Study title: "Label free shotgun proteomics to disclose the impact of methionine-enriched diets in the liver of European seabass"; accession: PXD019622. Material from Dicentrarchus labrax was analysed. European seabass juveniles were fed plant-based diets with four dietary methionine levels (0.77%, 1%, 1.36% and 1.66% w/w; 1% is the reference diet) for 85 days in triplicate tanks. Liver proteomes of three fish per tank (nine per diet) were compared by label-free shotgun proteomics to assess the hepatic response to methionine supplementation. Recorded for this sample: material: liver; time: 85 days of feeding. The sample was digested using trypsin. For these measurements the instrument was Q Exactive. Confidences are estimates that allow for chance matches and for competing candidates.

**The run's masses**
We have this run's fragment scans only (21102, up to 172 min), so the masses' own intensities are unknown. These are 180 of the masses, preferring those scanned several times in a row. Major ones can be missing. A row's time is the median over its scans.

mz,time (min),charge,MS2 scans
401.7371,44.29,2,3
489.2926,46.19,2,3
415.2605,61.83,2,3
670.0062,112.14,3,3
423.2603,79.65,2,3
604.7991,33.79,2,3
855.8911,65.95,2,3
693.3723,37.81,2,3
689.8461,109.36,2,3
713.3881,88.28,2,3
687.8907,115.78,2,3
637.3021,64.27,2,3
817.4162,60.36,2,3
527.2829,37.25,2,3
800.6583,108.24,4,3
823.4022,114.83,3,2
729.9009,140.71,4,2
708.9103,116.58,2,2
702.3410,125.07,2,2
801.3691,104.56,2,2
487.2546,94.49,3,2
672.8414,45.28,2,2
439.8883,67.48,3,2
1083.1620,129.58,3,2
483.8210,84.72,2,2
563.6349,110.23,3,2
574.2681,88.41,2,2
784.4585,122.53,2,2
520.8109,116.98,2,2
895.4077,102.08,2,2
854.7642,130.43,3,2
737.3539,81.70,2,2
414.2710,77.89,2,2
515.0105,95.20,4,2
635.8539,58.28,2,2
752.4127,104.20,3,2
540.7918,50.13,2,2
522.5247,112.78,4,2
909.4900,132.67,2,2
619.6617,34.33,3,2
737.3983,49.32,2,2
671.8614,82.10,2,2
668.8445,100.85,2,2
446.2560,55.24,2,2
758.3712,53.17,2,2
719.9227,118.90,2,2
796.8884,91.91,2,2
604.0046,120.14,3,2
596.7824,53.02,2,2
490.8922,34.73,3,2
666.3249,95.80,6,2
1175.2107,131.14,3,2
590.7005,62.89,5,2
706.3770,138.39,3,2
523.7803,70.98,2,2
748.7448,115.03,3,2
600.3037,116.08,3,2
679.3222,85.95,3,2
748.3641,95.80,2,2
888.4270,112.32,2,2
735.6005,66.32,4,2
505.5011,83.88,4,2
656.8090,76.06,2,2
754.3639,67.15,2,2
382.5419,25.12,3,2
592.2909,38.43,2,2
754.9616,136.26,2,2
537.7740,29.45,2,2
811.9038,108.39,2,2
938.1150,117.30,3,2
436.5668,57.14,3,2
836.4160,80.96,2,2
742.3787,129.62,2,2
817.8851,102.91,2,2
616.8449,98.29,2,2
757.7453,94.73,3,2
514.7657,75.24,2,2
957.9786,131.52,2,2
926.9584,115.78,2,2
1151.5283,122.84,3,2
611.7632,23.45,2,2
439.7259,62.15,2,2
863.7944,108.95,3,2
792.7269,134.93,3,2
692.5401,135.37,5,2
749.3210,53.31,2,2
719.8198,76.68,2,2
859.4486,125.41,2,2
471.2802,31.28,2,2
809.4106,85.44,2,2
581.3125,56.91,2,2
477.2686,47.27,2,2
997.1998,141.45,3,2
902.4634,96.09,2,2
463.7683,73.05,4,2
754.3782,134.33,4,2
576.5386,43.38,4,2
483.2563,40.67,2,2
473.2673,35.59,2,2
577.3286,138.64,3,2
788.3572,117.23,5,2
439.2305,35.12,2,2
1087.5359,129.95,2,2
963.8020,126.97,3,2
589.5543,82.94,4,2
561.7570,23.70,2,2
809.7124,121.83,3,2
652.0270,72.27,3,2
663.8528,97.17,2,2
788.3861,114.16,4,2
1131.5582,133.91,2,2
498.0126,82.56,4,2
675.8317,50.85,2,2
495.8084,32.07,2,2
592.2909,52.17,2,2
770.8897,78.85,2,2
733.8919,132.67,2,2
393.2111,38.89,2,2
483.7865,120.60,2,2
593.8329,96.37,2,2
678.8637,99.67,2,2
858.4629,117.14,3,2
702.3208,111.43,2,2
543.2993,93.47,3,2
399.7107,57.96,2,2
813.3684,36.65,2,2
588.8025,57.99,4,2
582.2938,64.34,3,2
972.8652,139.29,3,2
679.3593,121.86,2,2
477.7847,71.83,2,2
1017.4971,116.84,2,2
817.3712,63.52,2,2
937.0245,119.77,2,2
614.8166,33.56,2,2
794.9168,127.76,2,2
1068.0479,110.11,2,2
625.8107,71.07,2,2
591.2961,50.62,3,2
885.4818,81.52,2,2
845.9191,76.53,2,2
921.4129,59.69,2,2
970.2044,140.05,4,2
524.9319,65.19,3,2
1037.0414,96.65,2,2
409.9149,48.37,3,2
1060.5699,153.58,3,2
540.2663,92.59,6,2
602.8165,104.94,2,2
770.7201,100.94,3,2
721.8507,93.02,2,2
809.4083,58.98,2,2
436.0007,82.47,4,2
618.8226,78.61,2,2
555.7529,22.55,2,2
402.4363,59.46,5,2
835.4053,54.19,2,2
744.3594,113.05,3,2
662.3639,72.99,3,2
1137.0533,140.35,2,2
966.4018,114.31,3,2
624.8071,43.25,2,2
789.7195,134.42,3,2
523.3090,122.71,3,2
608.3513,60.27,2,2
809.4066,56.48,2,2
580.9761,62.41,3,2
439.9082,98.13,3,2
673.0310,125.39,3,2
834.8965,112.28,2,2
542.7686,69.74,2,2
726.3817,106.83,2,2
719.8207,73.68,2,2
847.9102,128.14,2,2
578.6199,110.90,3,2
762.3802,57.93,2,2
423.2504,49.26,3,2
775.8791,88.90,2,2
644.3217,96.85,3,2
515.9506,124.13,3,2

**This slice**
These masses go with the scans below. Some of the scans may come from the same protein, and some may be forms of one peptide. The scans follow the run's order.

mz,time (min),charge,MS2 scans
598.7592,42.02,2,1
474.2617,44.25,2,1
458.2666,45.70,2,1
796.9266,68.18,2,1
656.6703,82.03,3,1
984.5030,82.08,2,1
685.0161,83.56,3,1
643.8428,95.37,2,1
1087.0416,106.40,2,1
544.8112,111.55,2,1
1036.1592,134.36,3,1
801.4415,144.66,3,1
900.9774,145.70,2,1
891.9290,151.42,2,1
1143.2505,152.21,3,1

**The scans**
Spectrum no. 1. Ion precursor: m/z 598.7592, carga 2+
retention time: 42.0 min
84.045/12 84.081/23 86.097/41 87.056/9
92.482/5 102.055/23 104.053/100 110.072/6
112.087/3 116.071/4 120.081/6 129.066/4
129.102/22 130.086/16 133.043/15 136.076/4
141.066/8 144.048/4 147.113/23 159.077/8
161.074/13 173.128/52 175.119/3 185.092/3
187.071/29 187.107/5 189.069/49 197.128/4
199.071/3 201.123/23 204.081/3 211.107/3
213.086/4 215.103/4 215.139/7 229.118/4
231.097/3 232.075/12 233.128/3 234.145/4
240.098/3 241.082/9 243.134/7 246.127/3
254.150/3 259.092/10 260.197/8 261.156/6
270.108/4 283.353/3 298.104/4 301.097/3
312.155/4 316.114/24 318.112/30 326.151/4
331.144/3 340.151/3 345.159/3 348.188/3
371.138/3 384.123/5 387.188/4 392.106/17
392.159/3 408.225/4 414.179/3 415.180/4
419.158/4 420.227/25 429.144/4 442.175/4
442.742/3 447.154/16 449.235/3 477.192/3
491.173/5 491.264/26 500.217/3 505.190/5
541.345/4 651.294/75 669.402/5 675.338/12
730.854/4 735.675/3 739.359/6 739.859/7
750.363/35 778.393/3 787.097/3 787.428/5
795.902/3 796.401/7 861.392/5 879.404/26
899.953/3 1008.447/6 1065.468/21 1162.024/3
Annotation: 147.113 [y1 +K]; 260.197 [y2 +I]; 420.227 [y3 +C[+57.0215]]; 491.264 [y4 +A]; 651.294 [y5 +C[+57.0215]]; 326.151 [y5^2]; 750.363 [y6 +V]; 879.404 [y7 +E]; 1008.447 [y8 +E]; 1065.468 [y9 +G]; 189.069 [b2 +MG]; 318.112 [b3 +E]; 447.154 [b4 +E]; 129.102 [y1-H2O]; 130.086 [y1-NH3]; 861.392 [y7-H2O]; 429.144 [b4-H2O]; 161.074 [a2]; 419.158 [a4]; 159.077 [int(GE-CO)]; 187.071 [int(GE)]; 201.123 [int(EV-CO)]; 204.081 [int(C[+57.0215]A-CO)]; 211.107 [int(EV-H2O)]; 229.118 [int(EV)]; 231.097 [int(EE-CO)]; 232.075 [int(C[+57.0215]A)]; 241.082 [int(EE-H2O)]; 259.092 [int(EE)]; 298.104 [int(GEE-H2O)]; 316.114 [int(GEE)]; 331.144 [int(VC[+57.0215]A)]; 345.159 [int(AC[+57.0215]I)]; 392.106 [int(C[+57.0215]AC[+57.0215])]; 415.180 [int(GEEV)]; 491.173 [int(VC[+57.0215]AC[+57.0215])]; 505.190 [int(C[+57.0215]AC[+57.0215]I)]; 84.045 [imm(E-H2O)]; 84.081 [imm(K-NH3)]; 86.097 [imm(L/I)]; 102.055 [imm(E)]; 104.053 [imm(M)]; 133.043 [imm(C(cam))]
Top candidate: MGEEVC[+57.0215]AC[+57.0215]IK (near certain)
Protein: Medium-chain acyl-CoA ligase ACSF2, mitochondrial (acsf2, A0A8C4DFY0)

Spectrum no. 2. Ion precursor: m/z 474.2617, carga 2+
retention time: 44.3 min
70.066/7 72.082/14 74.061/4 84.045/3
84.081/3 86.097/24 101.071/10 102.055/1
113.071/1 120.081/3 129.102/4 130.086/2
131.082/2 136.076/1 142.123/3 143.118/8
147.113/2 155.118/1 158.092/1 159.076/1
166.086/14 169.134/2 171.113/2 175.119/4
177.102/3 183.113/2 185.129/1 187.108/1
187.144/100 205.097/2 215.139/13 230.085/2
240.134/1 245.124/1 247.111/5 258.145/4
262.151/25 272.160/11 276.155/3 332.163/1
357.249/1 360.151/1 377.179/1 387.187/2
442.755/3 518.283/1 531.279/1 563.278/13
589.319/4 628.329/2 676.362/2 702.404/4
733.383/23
Annotation: 175.119 [y1 +R]; 262.151 [y2 +S]; 377.179 [y3 +D]; 563.278 [y5 +SV]; 676.362 [y6 +I]; 733.383 [y7 +G]; 215.139 [b2 +TI]; 272.160 [b3 +G]; 158.092 [y1-NH3]; 245.124 [y2-NH3]; 360.151 [y3-NH3]; 74.061 [a1]; 187.144 [a2]; 143.118 [int(IG-CO)]; 171.113 [int(IG)]; 187.108 [int(SV)]; 240.134 [int(GIS-H2O)]; 258.145 [int(GIS)]; 72.082 [imm(V)]; 86.097 [imm(L/I)]
Top candidate: TIGISVDSR (near certain)
Protein: 60S ribosomal protein L13 (rpl13, A0A8C4HSP9)

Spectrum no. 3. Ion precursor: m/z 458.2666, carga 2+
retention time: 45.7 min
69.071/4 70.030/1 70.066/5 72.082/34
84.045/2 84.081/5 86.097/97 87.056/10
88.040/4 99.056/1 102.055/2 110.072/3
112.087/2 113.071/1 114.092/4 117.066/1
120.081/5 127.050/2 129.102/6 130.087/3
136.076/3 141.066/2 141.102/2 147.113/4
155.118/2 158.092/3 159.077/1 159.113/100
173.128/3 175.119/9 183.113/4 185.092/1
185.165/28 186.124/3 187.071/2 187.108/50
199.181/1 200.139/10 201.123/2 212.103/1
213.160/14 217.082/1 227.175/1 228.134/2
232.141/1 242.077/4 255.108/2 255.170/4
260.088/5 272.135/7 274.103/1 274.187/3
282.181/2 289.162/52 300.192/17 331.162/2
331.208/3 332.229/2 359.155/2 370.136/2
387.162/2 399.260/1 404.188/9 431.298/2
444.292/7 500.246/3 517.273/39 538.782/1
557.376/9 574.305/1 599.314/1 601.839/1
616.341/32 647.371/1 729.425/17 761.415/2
Annotation: 175.119 [y1 +R]; 289.162 [y2 +N]; 404.188 [y3 +D]; 517.273 [y4 +L]; 616.341 [y5 +V]; 729.425 [y6 +I]; 187.108 [b2 +SV]; 300.192 [b3 +I]; 399.260 [b4 +V]; 158.092 [y1-NH3]; 272.135 [y2-NH3]; 387.162 [y3-NH3]; 500.246 [y4-NH3]; 599.314 [y5-NH3]; 282.181 [b3-H2O]; 159.113 [a2]; 185.165 [int(VI-CO)]; 213.160 [int(VI)]; 72.082 [imm(V)]; 86.097 [imm(L/I)]; 87.056 [imm(N)]; 88.040 [imm(D)]; 112.087 [imm(R-NH3)]
Top candidate: SVIVLDNR (near certain)
Protein: Medium-chain acyl-CoA ligase ACSF2, mitochondrial (acsf2, A0A8C4DFY0)

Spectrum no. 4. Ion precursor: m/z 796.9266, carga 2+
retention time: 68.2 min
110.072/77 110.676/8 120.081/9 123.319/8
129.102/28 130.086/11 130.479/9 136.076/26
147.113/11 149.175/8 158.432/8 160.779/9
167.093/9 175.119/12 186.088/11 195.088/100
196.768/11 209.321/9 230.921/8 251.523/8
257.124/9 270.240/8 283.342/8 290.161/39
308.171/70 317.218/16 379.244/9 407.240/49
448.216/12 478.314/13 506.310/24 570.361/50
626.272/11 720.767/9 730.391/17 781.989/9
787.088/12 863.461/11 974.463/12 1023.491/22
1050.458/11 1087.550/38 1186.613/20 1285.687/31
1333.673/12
Annotation: 147.113 [y1 +K]; 317.218 [y3 +GI]; 570.361 [y6 +PGV]; 730.391 [y7 +C[+57.0215]]; 974.463 [y9 +DE]; 1087.550 [y10 +I]; 1186.613 [y11 +V]; 1285.687 [y12 +V]; 195.088 [b2 +HG]; 308.171 [b3 +I]; 407.240 [b4 +V]; 506.310 [b5 +V]; 863.461 [b8 +IDE]; 1023.491 [b9 +C[+57.0215]]; 129.102 [y1-H2O]; 130.086 [y1-NH3]; 290.161 [b3-H2O]; 167.093 [a2]; 379.244 [a4]; 478.314 [a5]; 110.072 [imm(H)]
Top candidate: HGIVVIDEC[+57.0215]PGVGIK (near certain)
Protein: Beta-glucuronidase (LOC127364020, A0A8C4ESW4)

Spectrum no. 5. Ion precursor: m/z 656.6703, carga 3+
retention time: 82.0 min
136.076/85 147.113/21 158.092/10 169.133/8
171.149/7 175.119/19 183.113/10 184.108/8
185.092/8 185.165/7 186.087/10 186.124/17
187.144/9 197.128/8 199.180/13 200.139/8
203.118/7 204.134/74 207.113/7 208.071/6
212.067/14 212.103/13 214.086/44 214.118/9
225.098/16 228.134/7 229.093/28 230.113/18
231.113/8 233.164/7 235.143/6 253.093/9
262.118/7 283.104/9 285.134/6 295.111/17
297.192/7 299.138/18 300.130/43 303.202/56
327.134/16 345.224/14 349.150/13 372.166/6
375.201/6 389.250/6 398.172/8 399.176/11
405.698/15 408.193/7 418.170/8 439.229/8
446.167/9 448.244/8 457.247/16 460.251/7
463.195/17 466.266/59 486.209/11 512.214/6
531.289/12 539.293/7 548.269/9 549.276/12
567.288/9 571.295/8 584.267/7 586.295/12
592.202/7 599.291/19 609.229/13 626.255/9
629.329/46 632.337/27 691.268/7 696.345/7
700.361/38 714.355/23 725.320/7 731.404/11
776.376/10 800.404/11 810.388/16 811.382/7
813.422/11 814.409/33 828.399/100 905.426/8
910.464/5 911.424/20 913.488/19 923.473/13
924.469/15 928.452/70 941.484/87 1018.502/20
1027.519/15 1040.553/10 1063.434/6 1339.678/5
Annotation: 147.113 [y1 +K]; 204.134 [y2 +G]; 303.202 [y3 +V]; 466.266 [y4 +Y]; 629.329 [y5 +Y]; 700.361 [y6 +A]; 814.409 [y7 +N]; 928.452 [y8 +N]; 1027.519 [y9 +V]; 230.113 [b3 +GAT]; 567.288 [b6 +LSH]; 714.355 [b7 +F]; 828.399 [b8 +N]; 941.484 [b9 +I]; 1040.553 [b10 +V]; 1339.678 [b13 +NNA]; 186.124 [y2-H2O]; 911.424 [y8-NH3]; 212.103 [b3-H2O]; 549.276 [b6-H2O]; 696.345 [b7-H2O]; 810.388 [b8-H2O]; 405.698 [b8-H2O^2]; 923.473 [b9-H2O]; 539.293 [a6]; 800.404 [a8]; 913.488 [a9]; 158.092 [int(NA-CO)]; 186.087 [int(NA)]; 200.139 [int(NI-CO)]; 214.118 [int(VN)]; 225.098 [int(SH)]; 228.134 [int(NI)]; 229.093 [int(NN)]; 262.118 [int(FN)]; 285.134 [int(HF)]; 299.138 [int(YY-CO)]; 300.130 [int(NNA)]; 327.134 [int(YY)]; 349.150 [int(NAY)]; 372.166 [int(SHF)]; 375.201 [int(FNI)]; 398.172 [int(AYY)]; 399.176 [int(HFN)]; 439.229 [int(TLSH)]; 463.195 [int(NNAY)]; 486.209 [int(SHFN)]; 512.214 [int(NAYY)]; 136.076 [imm(Y)]; 924.469 [b9-H2O+i]
Top candidate: GATLSHFNIVNNAYYVGK (near certain)
Protein: Medium-chain acyl-CoA ligase ACSF2, mitochondrial (acsf2, A0A8C4DFY0)

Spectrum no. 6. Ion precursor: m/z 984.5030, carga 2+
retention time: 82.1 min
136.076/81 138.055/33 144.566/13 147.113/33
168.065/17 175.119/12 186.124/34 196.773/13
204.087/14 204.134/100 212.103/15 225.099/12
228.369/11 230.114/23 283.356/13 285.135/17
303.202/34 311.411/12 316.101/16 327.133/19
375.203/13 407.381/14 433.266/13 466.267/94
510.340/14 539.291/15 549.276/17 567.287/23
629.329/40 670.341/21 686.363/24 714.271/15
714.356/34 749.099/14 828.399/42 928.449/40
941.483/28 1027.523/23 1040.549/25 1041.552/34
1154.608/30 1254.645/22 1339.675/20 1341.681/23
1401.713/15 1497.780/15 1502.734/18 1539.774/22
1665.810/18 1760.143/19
The same neutral mass as scan 5, at another charge and at about the same time. Shared peaks include scan 5's b13, y1, y2, y3, y4, y5, y8 and y9.
Annotation: 147.113 [y1 +K]; 204.134 [y2 +G]; 303.202 [y3 +V]; 466.267 [y4 +Y]; 629.329 [y5 +Y]; 928.449 [y8 +NNA]; 1027.523 [y9 +V]; 1254.645 [y11 +NI]; 1401.713 [y12 +F]; 230.114 [b3 +GAT]; 567.287 [b6 +LSH]; 714.356 [b7 +F]; 828.399 [b8 +N]; 941.483 [b9 +I]; 1040.549 [b10 +V]; 1339.675 [b13 +NNA]; 670.341 [b13^2]; 1502.734 [b14 +Y]; 1665.810 [b15 +Y]; 186.124 [y2-H2O]; 212.103 [b3-H2O]; 549.276 [b6-H2O]; 539.291 [a6]; 686.363 [a7]; 225.099 [int(SH)]; 285.135 [int(HF)]; 327.133 [int(YY)]; 375.203 [int(FNI)]; 136.076 [imm(Y)]
Top candidate: GATLSHFNIVNNAYYVGK (near certain)
Protein: Medium-chain acyl-CoA ligase ACSF2, mitochondrial (acsf2, A0A8C4DFY0)

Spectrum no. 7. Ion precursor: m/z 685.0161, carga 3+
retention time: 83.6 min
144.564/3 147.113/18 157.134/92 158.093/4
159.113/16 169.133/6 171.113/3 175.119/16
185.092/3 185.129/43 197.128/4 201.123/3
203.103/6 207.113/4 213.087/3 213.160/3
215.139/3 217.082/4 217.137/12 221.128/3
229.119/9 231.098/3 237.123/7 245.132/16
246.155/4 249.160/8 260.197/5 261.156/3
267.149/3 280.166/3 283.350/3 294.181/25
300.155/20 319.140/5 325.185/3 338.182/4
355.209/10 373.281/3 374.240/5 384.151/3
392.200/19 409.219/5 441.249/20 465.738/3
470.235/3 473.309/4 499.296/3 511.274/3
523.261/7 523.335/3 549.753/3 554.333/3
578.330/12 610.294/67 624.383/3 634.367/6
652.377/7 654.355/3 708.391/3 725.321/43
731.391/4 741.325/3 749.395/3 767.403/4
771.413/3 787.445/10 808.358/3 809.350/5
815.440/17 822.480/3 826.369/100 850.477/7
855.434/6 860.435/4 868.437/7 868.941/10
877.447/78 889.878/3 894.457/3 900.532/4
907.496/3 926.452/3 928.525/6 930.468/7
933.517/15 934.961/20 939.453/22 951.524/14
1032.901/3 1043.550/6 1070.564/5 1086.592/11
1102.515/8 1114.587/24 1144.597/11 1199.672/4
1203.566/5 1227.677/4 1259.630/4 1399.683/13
Annotation: 175.119 [y1 +R]; 246.155 [y2 +A]; 409.219 [y3 +Y]; 523.261 [y4 +N]; 610.294 [y5 +S]; 725.321 [y6 +D]; 826.369 [y7 +T]; 939.453 [y8 +I]; 1102.515 [y9 +Y]; 1203.566 [y10 +T]; 1399.683 [y12 +PV]; 877.447 [y15^2 +PTR]; 934.961 [y16^2 +D]; 185.129 [b2 +AL]; 300.155 [b3 +D]; 654.355 [b6 +PTR]; 850.477 [b8 +PV]; 951.524 [b9 +T]; 1114.587 [b10 +Y]; 1227.677 [b11 +I]; 158.093 [y1-NH3]; 808.358 [y7-H2O]; 868.437 [y15-H2O^2]; 868.941 [y15-NH3^2]; 926.452 [y16-NH3^2]; 933.517 [b9-H2O]; 157.134 [a2]; 822.480 [a8]; 1086.592 [a10]; 1199.672 [a11]; 169.133 [int(PV-CO)]; 185.092 [int(DP-CO)]; 197.128 [int(PV)]; 201.123 [int(VT)]; 213.087 [int(DP)]; 215.139 [int(IT)]; 217.082 [int(TD)]; 229.119 [int(LD)]; 355.209 [int(PTR)]; 470.235 [int(DPTR)]; 652.377 [int(PTRPVT)]
Top candidate: ALDPTRPVTYITDSNYAR (near certain)
Protein: a variant or close relative of Beta-glucuronidase (LOC127364020, A0A8C4ESW4)

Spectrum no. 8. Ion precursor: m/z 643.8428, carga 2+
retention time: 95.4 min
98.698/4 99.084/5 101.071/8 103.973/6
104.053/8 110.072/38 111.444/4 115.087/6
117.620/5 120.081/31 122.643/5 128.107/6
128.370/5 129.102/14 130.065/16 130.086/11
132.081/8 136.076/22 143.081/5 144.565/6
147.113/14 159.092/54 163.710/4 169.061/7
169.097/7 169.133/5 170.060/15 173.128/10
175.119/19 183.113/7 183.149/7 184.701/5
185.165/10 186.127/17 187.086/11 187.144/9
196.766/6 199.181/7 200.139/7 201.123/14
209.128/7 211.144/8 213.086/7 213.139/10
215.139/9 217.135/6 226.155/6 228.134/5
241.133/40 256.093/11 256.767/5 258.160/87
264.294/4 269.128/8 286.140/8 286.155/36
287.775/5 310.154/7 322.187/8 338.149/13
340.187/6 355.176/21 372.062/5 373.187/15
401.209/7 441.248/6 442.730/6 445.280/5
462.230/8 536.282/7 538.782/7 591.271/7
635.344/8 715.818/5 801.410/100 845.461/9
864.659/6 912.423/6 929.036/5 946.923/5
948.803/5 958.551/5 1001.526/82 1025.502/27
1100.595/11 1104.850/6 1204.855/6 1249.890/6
Annotation: 175.119 [y1 +R]; 462.230 [y4 +EAS]; 591.271 [y5 +E]; 801.410 [y7 +PL]; 401.209 [y7^2]; 1001.526 [y9 +SL]; 1100.595 [y10 +V]; 286.155 [b2 +WV]; 373.187 [b3 +S]; 355.176 [b3-H2O]; 258.160 [a2]; 340.187 [int(PLE)]; 159.092 [imm(W)]
Top candidate: WVSLPLEEASR (near certain)
Protein: La ribonucleoprotein 1B (A0A8P4KE91)

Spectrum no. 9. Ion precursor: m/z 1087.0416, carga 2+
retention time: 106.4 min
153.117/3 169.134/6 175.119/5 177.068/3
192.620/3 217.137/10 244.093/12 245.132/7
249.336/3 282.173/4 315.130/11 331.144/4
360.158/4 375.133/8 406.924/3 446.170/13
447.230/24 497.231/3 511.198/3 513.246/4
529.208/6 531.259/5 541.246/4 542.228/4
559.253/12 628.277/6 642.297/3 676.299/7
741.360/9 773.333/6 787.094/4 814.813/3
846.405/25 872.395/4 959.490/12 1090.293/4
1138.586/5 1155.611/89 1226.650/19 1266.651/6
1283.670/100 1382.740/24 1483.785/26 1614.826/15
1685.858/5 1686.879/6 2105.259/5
Annotation: 175.119 [y1 +R]; 447.230 [y5]; 676.299 [y7 +ND]; 846.405 [y9 +GL]; 959.490 [y10 +I]; 1155.611 [y12 +PV]; 1226.650 [y13 +A]; 1283.670 [y14 +G]; 1382.740 [y15 +V]; 1483.785 [y16 +T]; 1614.826 [y17 +M]; 1685.858 [y18 +A]; 245.132 [b2 +IM]; 360.158 [b3 +D]; 559.253 [b5 +QA]; 1138.586 [y12-NH3]; 1266.651 [y14-NH3]; 541.246 [b5-H2O]; 542.228 [b5-NH3]; 773.333 [b7-H2O]; 872.395 [b8-H2O]; 217.137 [a2]; 531.259 [a5]; 244.093 [int(DQ)]; 315.130 [int(DQA)]; 331.144 [int(QAM)]; 375.133 [int(MDQ)]; 446.170 [int(MDQA)]
Top candidate: IMDQAMTVGAPVIGLNDSGGAR (near certain)
Protein: Propionyl-CoA carboxylase beta chain, mitochondrial (pccb, A0A8C4H9D3)

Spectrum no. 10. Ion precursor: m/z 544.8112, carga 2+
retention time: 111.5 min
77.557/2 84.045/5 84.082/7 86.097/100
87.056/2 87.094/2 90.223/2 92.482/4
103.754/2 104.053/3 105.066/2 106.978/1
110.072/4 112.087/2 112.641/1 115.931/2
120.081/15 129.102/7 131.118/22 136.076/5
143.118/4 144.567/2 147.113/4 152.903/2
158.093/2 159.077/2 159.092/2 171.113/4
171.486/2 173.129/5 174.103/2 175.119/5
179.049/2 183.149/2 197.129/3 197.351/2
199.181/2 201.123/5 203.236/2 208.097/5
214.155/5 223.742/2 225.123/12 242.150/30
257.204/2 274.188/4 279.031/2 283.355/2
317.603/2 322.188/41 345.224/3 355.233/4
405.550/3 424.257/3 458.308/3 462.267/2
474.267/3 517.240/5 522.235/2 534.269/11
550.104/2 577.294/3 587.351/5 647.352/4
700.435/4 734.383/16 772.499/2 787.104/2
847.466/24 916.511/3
Annotation: 175.119 [y1 +R]; 322.188 [y2 +F]; 534.269 [y4 +PD]; 647.352 [y5 +L]; 734.383 [y6 +S]; 847.466 [y7 +L]; 242.150 [b2 +LQ]; 355.233 [b3 +L]; 158.093 [y1-NH3]; 517.240 [y4-NH3]; 225.123 [b2-NH3]; 424.257 [b4-H2O]; 214.155 [a2]; 173.129 [int(LS-CO)]; 201.123 [int(LS)]; 84.045 [imm(Q-NH3)]; 86.097 [imm(L/I)]; 112.087 [imm(R-NH3)]; 120.081 [imm(F)]
Top candidate: LQLSLPDFR (near certain)
Protein: Pescadillo homolog (PES1, A0A8C4H3M8)
Probable second peptide in the scan: GLSELLEIGR, 2+, precursor 543.81. Ions: 171.113 [b2]; 345.224 [y3]; 474.267 [y4]; 587.351 [y5]; 700.435 [y6]; 916.511 [y8]

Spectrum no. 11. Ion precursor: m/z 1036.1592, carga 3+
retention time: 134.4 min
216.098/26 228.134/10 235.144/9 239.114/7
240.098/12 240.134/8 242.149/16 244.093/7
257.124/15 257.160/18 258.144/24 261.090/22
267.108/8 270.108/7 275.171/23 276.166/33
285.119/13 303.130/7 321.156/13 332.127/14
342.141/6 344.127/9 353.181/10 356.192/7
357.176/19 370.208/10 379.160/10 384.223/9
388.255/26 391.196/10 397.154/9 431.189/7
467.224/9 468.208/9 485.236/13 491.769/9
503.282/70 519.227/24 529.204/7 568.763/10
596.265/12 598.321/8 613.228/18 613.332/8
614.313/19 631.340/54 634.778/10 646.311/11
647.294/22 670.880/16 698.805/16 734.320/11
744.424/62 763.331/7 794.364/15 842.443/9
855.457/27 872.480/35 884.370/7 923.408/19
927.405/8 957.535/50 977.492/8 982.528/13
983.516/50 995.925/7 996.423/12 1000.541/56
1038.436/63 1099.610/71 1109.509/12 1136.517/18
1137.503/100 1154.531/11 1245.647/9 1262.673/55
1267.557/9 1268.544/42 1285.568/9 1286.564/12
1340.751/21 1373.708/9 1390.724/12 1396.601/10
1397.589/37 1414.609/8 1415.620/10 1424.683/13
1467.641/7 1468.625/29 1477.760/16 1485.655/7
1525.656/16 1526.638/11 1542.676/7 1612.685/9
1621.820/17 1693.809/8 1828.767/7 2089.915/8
Annotation: 275.171 [y2 +QK]; 388.255 [y3 +L]; 503.282 [y4 +D]; 631.340 [y5 +Q]; 744.424 [y6 +L]; 872.480 [y7 +Q]; 1000.541 [y8 +Q]; 1099.610 [y9 +V]; 1262.673 [y10 +Y]; 1390.724 [y11 +Q]; 1477.760 [y12 +S]; 1621.820 [y14 +GS]; 1154.531 [b10]; 1285.568 [b11 +M]; 1414.609 [b12 +E]; 1485.655 [b13 +A]; 1542.676 [b14 +G]; 257.160 [y2-H2O]; 258.144 [y2-NH3]; 613.332 [y5-H2O]; 614.313 [y5-NH3]; 855.457 [y7-NH3]; 982.528 [y8-H2O]; 983.516 [y8-NH3]; 491.769 [y8-H2O^2]; 1245.647 [y10-NH3]; 1373.708 [y11-NH3]; 397.154 [b4-NH3]; 646.311 [b6-H2O]; 647.294 [b6-NH3]; 794.364 [b7-NH3]; 923.408 [b8-NH3]; 1038.436 [b9-NH3]; 519.227 [b9-H2O^2]; 1136.517 [b10-H2O]; 1137.503 [b10-NH3]; 568.763 [b10-H2O^2]; 1267.557 [b11-H2O]; 1268.544 [b11-NH3]; 634.778 [b11-NH3^2]; 1396.601 [b12-H2O]; 1397.589 [b12-NH3]; 698.805 [b12-H2O^2]; 1467.641 [b13-H2O]; 1468.625 [b13-NH3]; 734.320 [b13-H2O^2]; 1525.656 [b14-NH3]; 763.331 [b14-NH3^2]; 1612.685 [b15-NH3]; 995.925 [b18-NH3^2]; 2089.915 [b19-NH3]; 216.098 [int(SQ)]; 228.134 [int(VQ)]; 242.149 [int(QL)]; 244.093 [int(QD)]; 257.124 [int(QQ)]; 261.090 [int(ME)]; 285.119 [int(SSQ-H2O)]; 303.130 [int(SSQ)]; 332.127 [int(MEA)]; 356.192 [int(VQQ)]; 357.176 [int(LQD)]; 370.208 [int(QQL)]; 379.160 [int(SQY)]; 391.196 [int(QYV)]; 485.236 [int(QLQD)]; 529.204 [int(HFED)]; 996.423 [b18-NH3^2+i]; 1286.564 [b11+i]; 1415.620 [b12+i]
Top candidate: QPGMLHFEDVMEAGSSQYVQQLQDLQK (near certain)
Protein: Medium-chain acyl-CoA ligase ACSF2, mitochondrial (acsf2, A0A8C4DFY0)

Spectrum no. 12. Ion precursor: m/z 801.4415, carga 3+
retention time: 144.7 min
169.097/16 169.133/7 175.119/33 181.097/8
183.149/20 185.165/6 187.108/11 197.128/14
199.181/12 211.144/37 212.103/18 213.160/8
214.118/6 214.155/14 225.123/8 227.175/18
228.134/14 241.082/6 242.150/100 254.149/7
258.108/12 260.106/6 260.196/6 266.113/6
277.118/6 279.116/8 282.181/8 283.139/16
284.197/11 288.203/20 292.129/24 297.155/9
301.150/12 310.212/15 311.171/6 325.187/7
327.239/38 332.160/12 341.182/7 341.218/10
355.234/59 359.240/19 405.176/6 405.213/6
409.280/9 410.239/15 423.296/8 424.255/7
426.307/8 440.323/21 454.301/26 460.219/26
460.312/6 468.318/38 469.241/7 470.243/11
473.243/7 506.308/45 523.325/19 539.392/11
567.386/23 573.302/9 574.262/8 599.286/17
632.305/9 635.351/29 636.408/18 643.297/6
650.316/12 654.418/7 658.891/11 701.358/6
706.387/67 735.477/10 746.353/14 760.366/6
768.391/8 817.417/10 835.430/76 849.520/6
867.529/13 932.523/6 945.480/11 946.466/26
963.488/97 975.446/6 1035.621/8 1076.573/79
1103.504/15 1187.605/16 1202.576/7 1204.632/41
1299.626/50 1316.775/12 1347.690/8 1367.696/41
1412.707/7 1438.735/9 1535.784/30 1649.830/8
Annotation: 175.119 [y1 +R]; 288.203 [y2 +L]; 359.240 [y3 +A]; 506.308 [y4 +F]; 635.351 [y5 +E]; 706.387 [y6 +A]; 835.430 [y7 +E]; 963.488 [y8 +Q]; 1076.573 [y9 +L]; 1204.632 [y10 +Q]; 1367.696 [y11 +Y]; 1438.735 [y12 +A]; 1535.784 [y13 +P]; 768.391 [y13^2]; 1649.830 [y14 +N]; 242.150 [b3 +AGI]; 355.234 [b4 +I]; 468.318 [b5 +L]; 567.386 [b6 +V]; 654.418 [b7 +S]; 867.529 [b9 +VN]; 1035.621 [b11 +PA]; 817.417 [y7-H2O]; 945.480 [y8-H2O]; 946.466 [y8-NH3]; 473.243 [y8-H2O^2]; 1187.605 [y10-NH3]; 636.408 [b7-H2O]; 735.477 [b8-H2O]; 849.520 [b9-H2O]; 214.155 [a3]; 327.239 [a4]; 440.323 [a5]; 539.392 [a6]; 169.097 [int(PA)]; 185.165 [int(LV-CO)]; 187.108 [int(VS)]; 199.181 [int(II-CO)]; 212.103 [int(NP)]; 213.160 [int(LV)]; 214.118 [int(VN)]; 227.175 [int(II)]; 258.108 [int(QE)]; 277.118 [int(EF)]; 283.139 [int(NPA)]; 284.197 [int(GII)]; 292.129 [int(YQ)]; 301.150 [int(SVN)]; 311.171 [int(VNP)]; 332.160 [int(PAY)]; 405.213 [int(YQL)]; 460.219 [int(PAYQ)]; 573.302 [int(PAYQL)]; 701.358 [int(PAYQLQ)]
Top candidate: AGIILVSVNPAYQLQEAEFALR (near certain)
Protein: a variant or close relative of Medium-chain acyl-CoA ligase ACSF2, mitochondrial (acsf2, A0A8C4DFY0)

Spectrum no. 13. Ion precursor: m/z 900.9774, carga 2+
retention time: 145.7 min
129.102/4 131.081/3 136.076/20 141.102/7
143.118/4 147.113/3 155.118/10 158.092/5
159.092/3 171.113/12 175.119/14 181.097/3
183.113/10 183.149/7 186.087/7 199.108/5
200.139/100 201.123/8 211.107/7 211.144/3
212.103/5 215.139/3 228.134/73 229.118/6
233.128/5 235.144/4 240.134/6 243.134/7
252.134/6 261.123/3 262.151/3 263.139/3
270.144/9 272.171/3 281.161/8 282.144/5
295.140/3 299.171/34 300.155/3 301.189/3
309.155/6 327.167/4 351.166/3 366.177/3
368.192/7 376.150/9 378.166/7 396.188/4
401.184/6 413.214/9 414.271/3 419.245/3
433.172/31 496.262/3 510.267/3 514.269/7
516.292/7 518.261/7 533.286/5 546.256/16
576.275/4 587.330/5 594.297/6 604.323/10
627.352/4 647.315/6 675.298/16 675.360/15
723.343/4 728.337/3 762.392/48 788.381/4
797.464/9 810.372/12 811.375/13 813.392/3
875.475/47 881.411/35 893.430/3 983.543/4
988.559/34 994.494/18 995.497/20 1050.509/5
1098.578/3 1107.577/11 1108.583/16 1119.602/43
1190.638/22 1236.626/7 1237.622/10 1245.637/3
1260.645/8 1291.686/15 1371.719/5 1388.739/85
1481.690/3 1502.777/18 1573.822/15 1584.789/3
Annotation: 175.119 [y1 +R]; 419.245 [y3 +ML]; 533.286 [y4 +N]; 604.323 [y5 +A]; 675.360 [y6 +A]; 762.392 [y7 +S]; 875.475 [y8 +L]; 988.559 [y9 +L]; 1119.602 [y10 +M]; 1190.638 [y11 +A]; 1291.686 [y12 +T]; 1388.739 [y13 +P]; 1502.777 [y14 +N]; 1573.822 [y15 +A]; 228.134 [b2 +NI]; 299.171 [b3 +A]; 413.214 [b4 +N]; 510.267 [b5 +P]; 813.392 [b8 +TAM]; 158.092 [y1-NH3]; 1371.719 [y13-NH3]; 211.107 [b2-NH3]; 281.161 [b3-H2O]; 282.144 [b3-NH3]; 396.188 [b4-NH3]; 1108.583 [b11-H2O]; 200.139 [a2]; 171.113 [int(PT-CO)]; 181.097 [int(PT-H2O)]; 183.113 [int(LS-H2O)]; 186.087 [int(AN)]; 199.108 [int(PT)]; 201.123 [int(LS)]; 212.103 [int(NP)]; 252.134 [int(PTA-H2O)]; 270.144 [int(PTA)]; 401.184 [int(PTAM)]; 514.269 [int(PTAML)]; 627.352 [int(PTAMLL)]
Top candidate: NIANPTAMLLSAANMLR (near certain)
Protein: Isocitrate dehydrogenase [NAD] subunit, mitochondrial (IDH3B, E6ZG05)

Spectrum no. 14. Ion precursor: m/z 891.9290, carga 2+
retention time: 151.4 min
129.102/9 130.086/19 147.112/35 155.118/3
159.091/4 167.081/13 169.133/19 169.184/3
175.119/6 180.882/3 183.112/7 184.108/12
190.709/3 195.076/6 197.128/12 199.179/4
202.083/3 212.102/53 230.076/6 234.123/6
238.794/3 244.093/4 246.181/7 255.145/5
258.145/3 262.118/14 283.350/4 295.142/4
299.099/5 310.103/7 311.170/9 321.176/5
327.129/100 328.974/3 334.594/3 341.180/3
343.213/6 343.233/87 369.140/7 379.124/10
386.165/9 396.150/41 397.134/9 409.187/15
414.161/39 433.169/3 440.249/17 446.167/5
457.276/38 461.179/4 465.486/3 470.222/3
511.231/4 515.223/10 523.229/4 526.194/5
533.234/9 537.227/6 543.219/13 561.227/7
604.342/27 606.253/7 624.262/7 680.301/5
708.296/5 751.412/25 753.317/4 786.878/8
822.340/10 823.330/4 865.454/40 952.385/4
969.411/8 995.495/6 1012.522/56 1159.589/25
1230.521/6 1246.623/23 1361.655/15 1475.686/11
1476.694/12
Annotation: 147.112 [y1 +K]; 246.181 [y2 +V]; 343.233 [y3 +P]; 457.276 [y4 +N]; 604.342 [y5 +F]; 751.412 [y6 +F]; 865.454 [y7 +N]; 1012.522 [y8 +F]; 1159.589 [y9 +F]; 1246.623 [y10 +S]; 1361.655 [y11 +D]; 1475.686 [y12 +N]; 786.878 [y13^2 +P]; 537.227 [b5]; 624.262 [b6 +S]; 129.102 [y1-H2O]; 130.086 [y1-NH3]; 440.249 [y4-NH3]; 995.495 [y8-NH3]; 606.253 [b6-H2O]; 753.317 [b7-H2O]; 183.112 [a2]; 169.133 [int(VP-CO)]; 184.108 [int(PN-CO)]; 197.128 [int(VP)]; 202.083 [int(ND-CO)]; 212.102 [int(PN)]; 230.076 [int(ND)]; 234.123 [int(FN-CO)]; 262.118 [int(FN)]; 295.142 [int(FF)]; 311.170 [int(VPN)]; 327.129 [int(PND)]; 409.187 [int(FFN)]; 414.161 [int(PNDS)]; 523.229 [int(NFFN)]; 561.227 [int(PNDSF)]; 708.296 [int(PNDSFF)]; 1476.694 [y12+i]
Top candidate: [-17.0265]-QVPNDSFFNFFNPVK (near certain)
Protein: Nucleosome assembly protein 1-like 4a (nap1l4a, A0A8C4GHQ7)

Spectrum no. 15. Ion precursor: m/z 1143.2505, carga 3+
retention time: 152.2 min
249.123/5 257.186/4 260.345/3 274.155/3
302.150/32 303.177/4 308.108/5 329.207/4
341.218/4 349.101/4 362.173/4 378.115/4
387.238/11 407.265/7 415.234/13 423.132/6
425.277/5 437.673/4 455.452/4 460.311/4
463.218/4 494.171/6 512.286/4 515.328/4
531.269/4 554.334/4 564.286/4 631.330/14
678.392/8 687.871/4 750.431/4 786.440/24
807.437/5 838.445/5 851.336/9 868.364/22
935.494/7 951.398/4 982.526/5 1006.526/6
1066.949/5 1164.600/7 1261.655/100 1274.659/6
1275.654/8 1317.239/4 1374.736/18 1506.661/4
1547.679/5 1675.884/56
Annotation: 515.328 [y5]; 678.392 [y6 +Y]; 807.437 [y7 +E]; 935.494 [y8 +Q]; 1006.526 [y9 +A]; 1164.600 [y11 +GT]; 1261.655 [y12 +P]; 631.330 [y12^2]; 1374.736 [y13 +L]; 687.871 [y13^2]; 1675.884 [y16 +PGF]; 838.445 [y16^2]; 308.108 [b2 +FC[+57.0215]]; 423.132 [b3 +D]; 494.171 [b4 +A]; 868.364 [b7 +FNI]; 851.336 [b7-NH3]; 249.123 [int(TF)]; 302.150 [int(PGF)]; 341.218 [int(GGII)]; 362.173 [int(FVD)]; 415.234 [int(PGFL)]; 425.277 [int(PIIT)]; 463.218 [int(TFVD)]; 512.286 [int(PGFLP)]
Top candidate: FC[+57.0215]DAFNIPIITFVDVPGFLPGTAQEYGGIIR (very likely)
Protein: Propionyl-CoA carboxylase beta chain, mitochondrial (pccb, A0A8C4H9D3)

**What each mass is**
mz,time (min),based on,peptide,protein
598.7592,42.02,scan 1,MGEEVC[+57.0215]AC[+57.0215]IK,acsf2
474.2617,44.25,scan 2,TIGISVDSR,rpl13
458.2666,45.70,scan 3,SVIVLDNR,acsf2
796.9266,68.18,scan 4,HGIVVIDEC[+57.0215]PGVGIK,Beta-glucuronidase (A0A8C4ESW4)
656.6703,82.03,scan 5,GATLSHFNIVNNAYYVGK,acsf2
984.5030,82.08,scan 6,GATLSHFNIVNNAYYVGK,acsf2
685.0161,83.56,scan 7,ALDPTRPVTYITDSNYAR,a variant or close relative of Beta-glucuronidase (A0A8C4ESW4)
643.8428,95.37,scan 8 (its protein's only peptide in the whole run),WVSLPLEEASR,La ribonucleoprotein 1B (A0A8P4KE91) (rests on one peptide)
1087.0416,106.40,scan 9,IMDQAMTVGAPVIGLNDSGGAR,pccb
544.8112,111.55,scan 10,LQLSLPDFR,PES1
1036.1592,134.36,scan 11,QPGMLHFEDVMEAGSSQYVQQLQDLQK,acsf2
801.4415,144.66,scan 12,AGIILVSVNPAYQLQEAEFALR,a variant or close relative of acsf2
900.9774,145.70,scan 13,NIANPTAMLLSAANMLR,IDH3B
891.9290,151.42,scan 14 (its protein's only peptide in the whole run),[-17.0265]-QVPNDSFFNFFNPVK,nap1l4a (rests on one peptide)
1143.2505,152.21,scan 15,FC[+57.0215]DAFNIPIITFVDVPGFLPGTAQEYGGIIR,pccb

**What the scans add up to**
- Scans 1, 3, 5, 6, 11 and 12: 5 peptides of Medium-chain acyl-CoA ligase ACSF2, mitochondrial (acsf2, A0A8C4DFY0) or of its close relatives.
- Scans 4 and 7: 2 peptides of Beta-glucuronidase (LOC127364020, A0A8C4ESW4) or of its close relatives.
- Scans 9 and 15: 2 peptides of Propionyl-CoA carboxylase beta chain, mitochondrial (pccb, A0A8C4H9D3). These scans cover residues 165-186 and 401-431 of its 560 residues.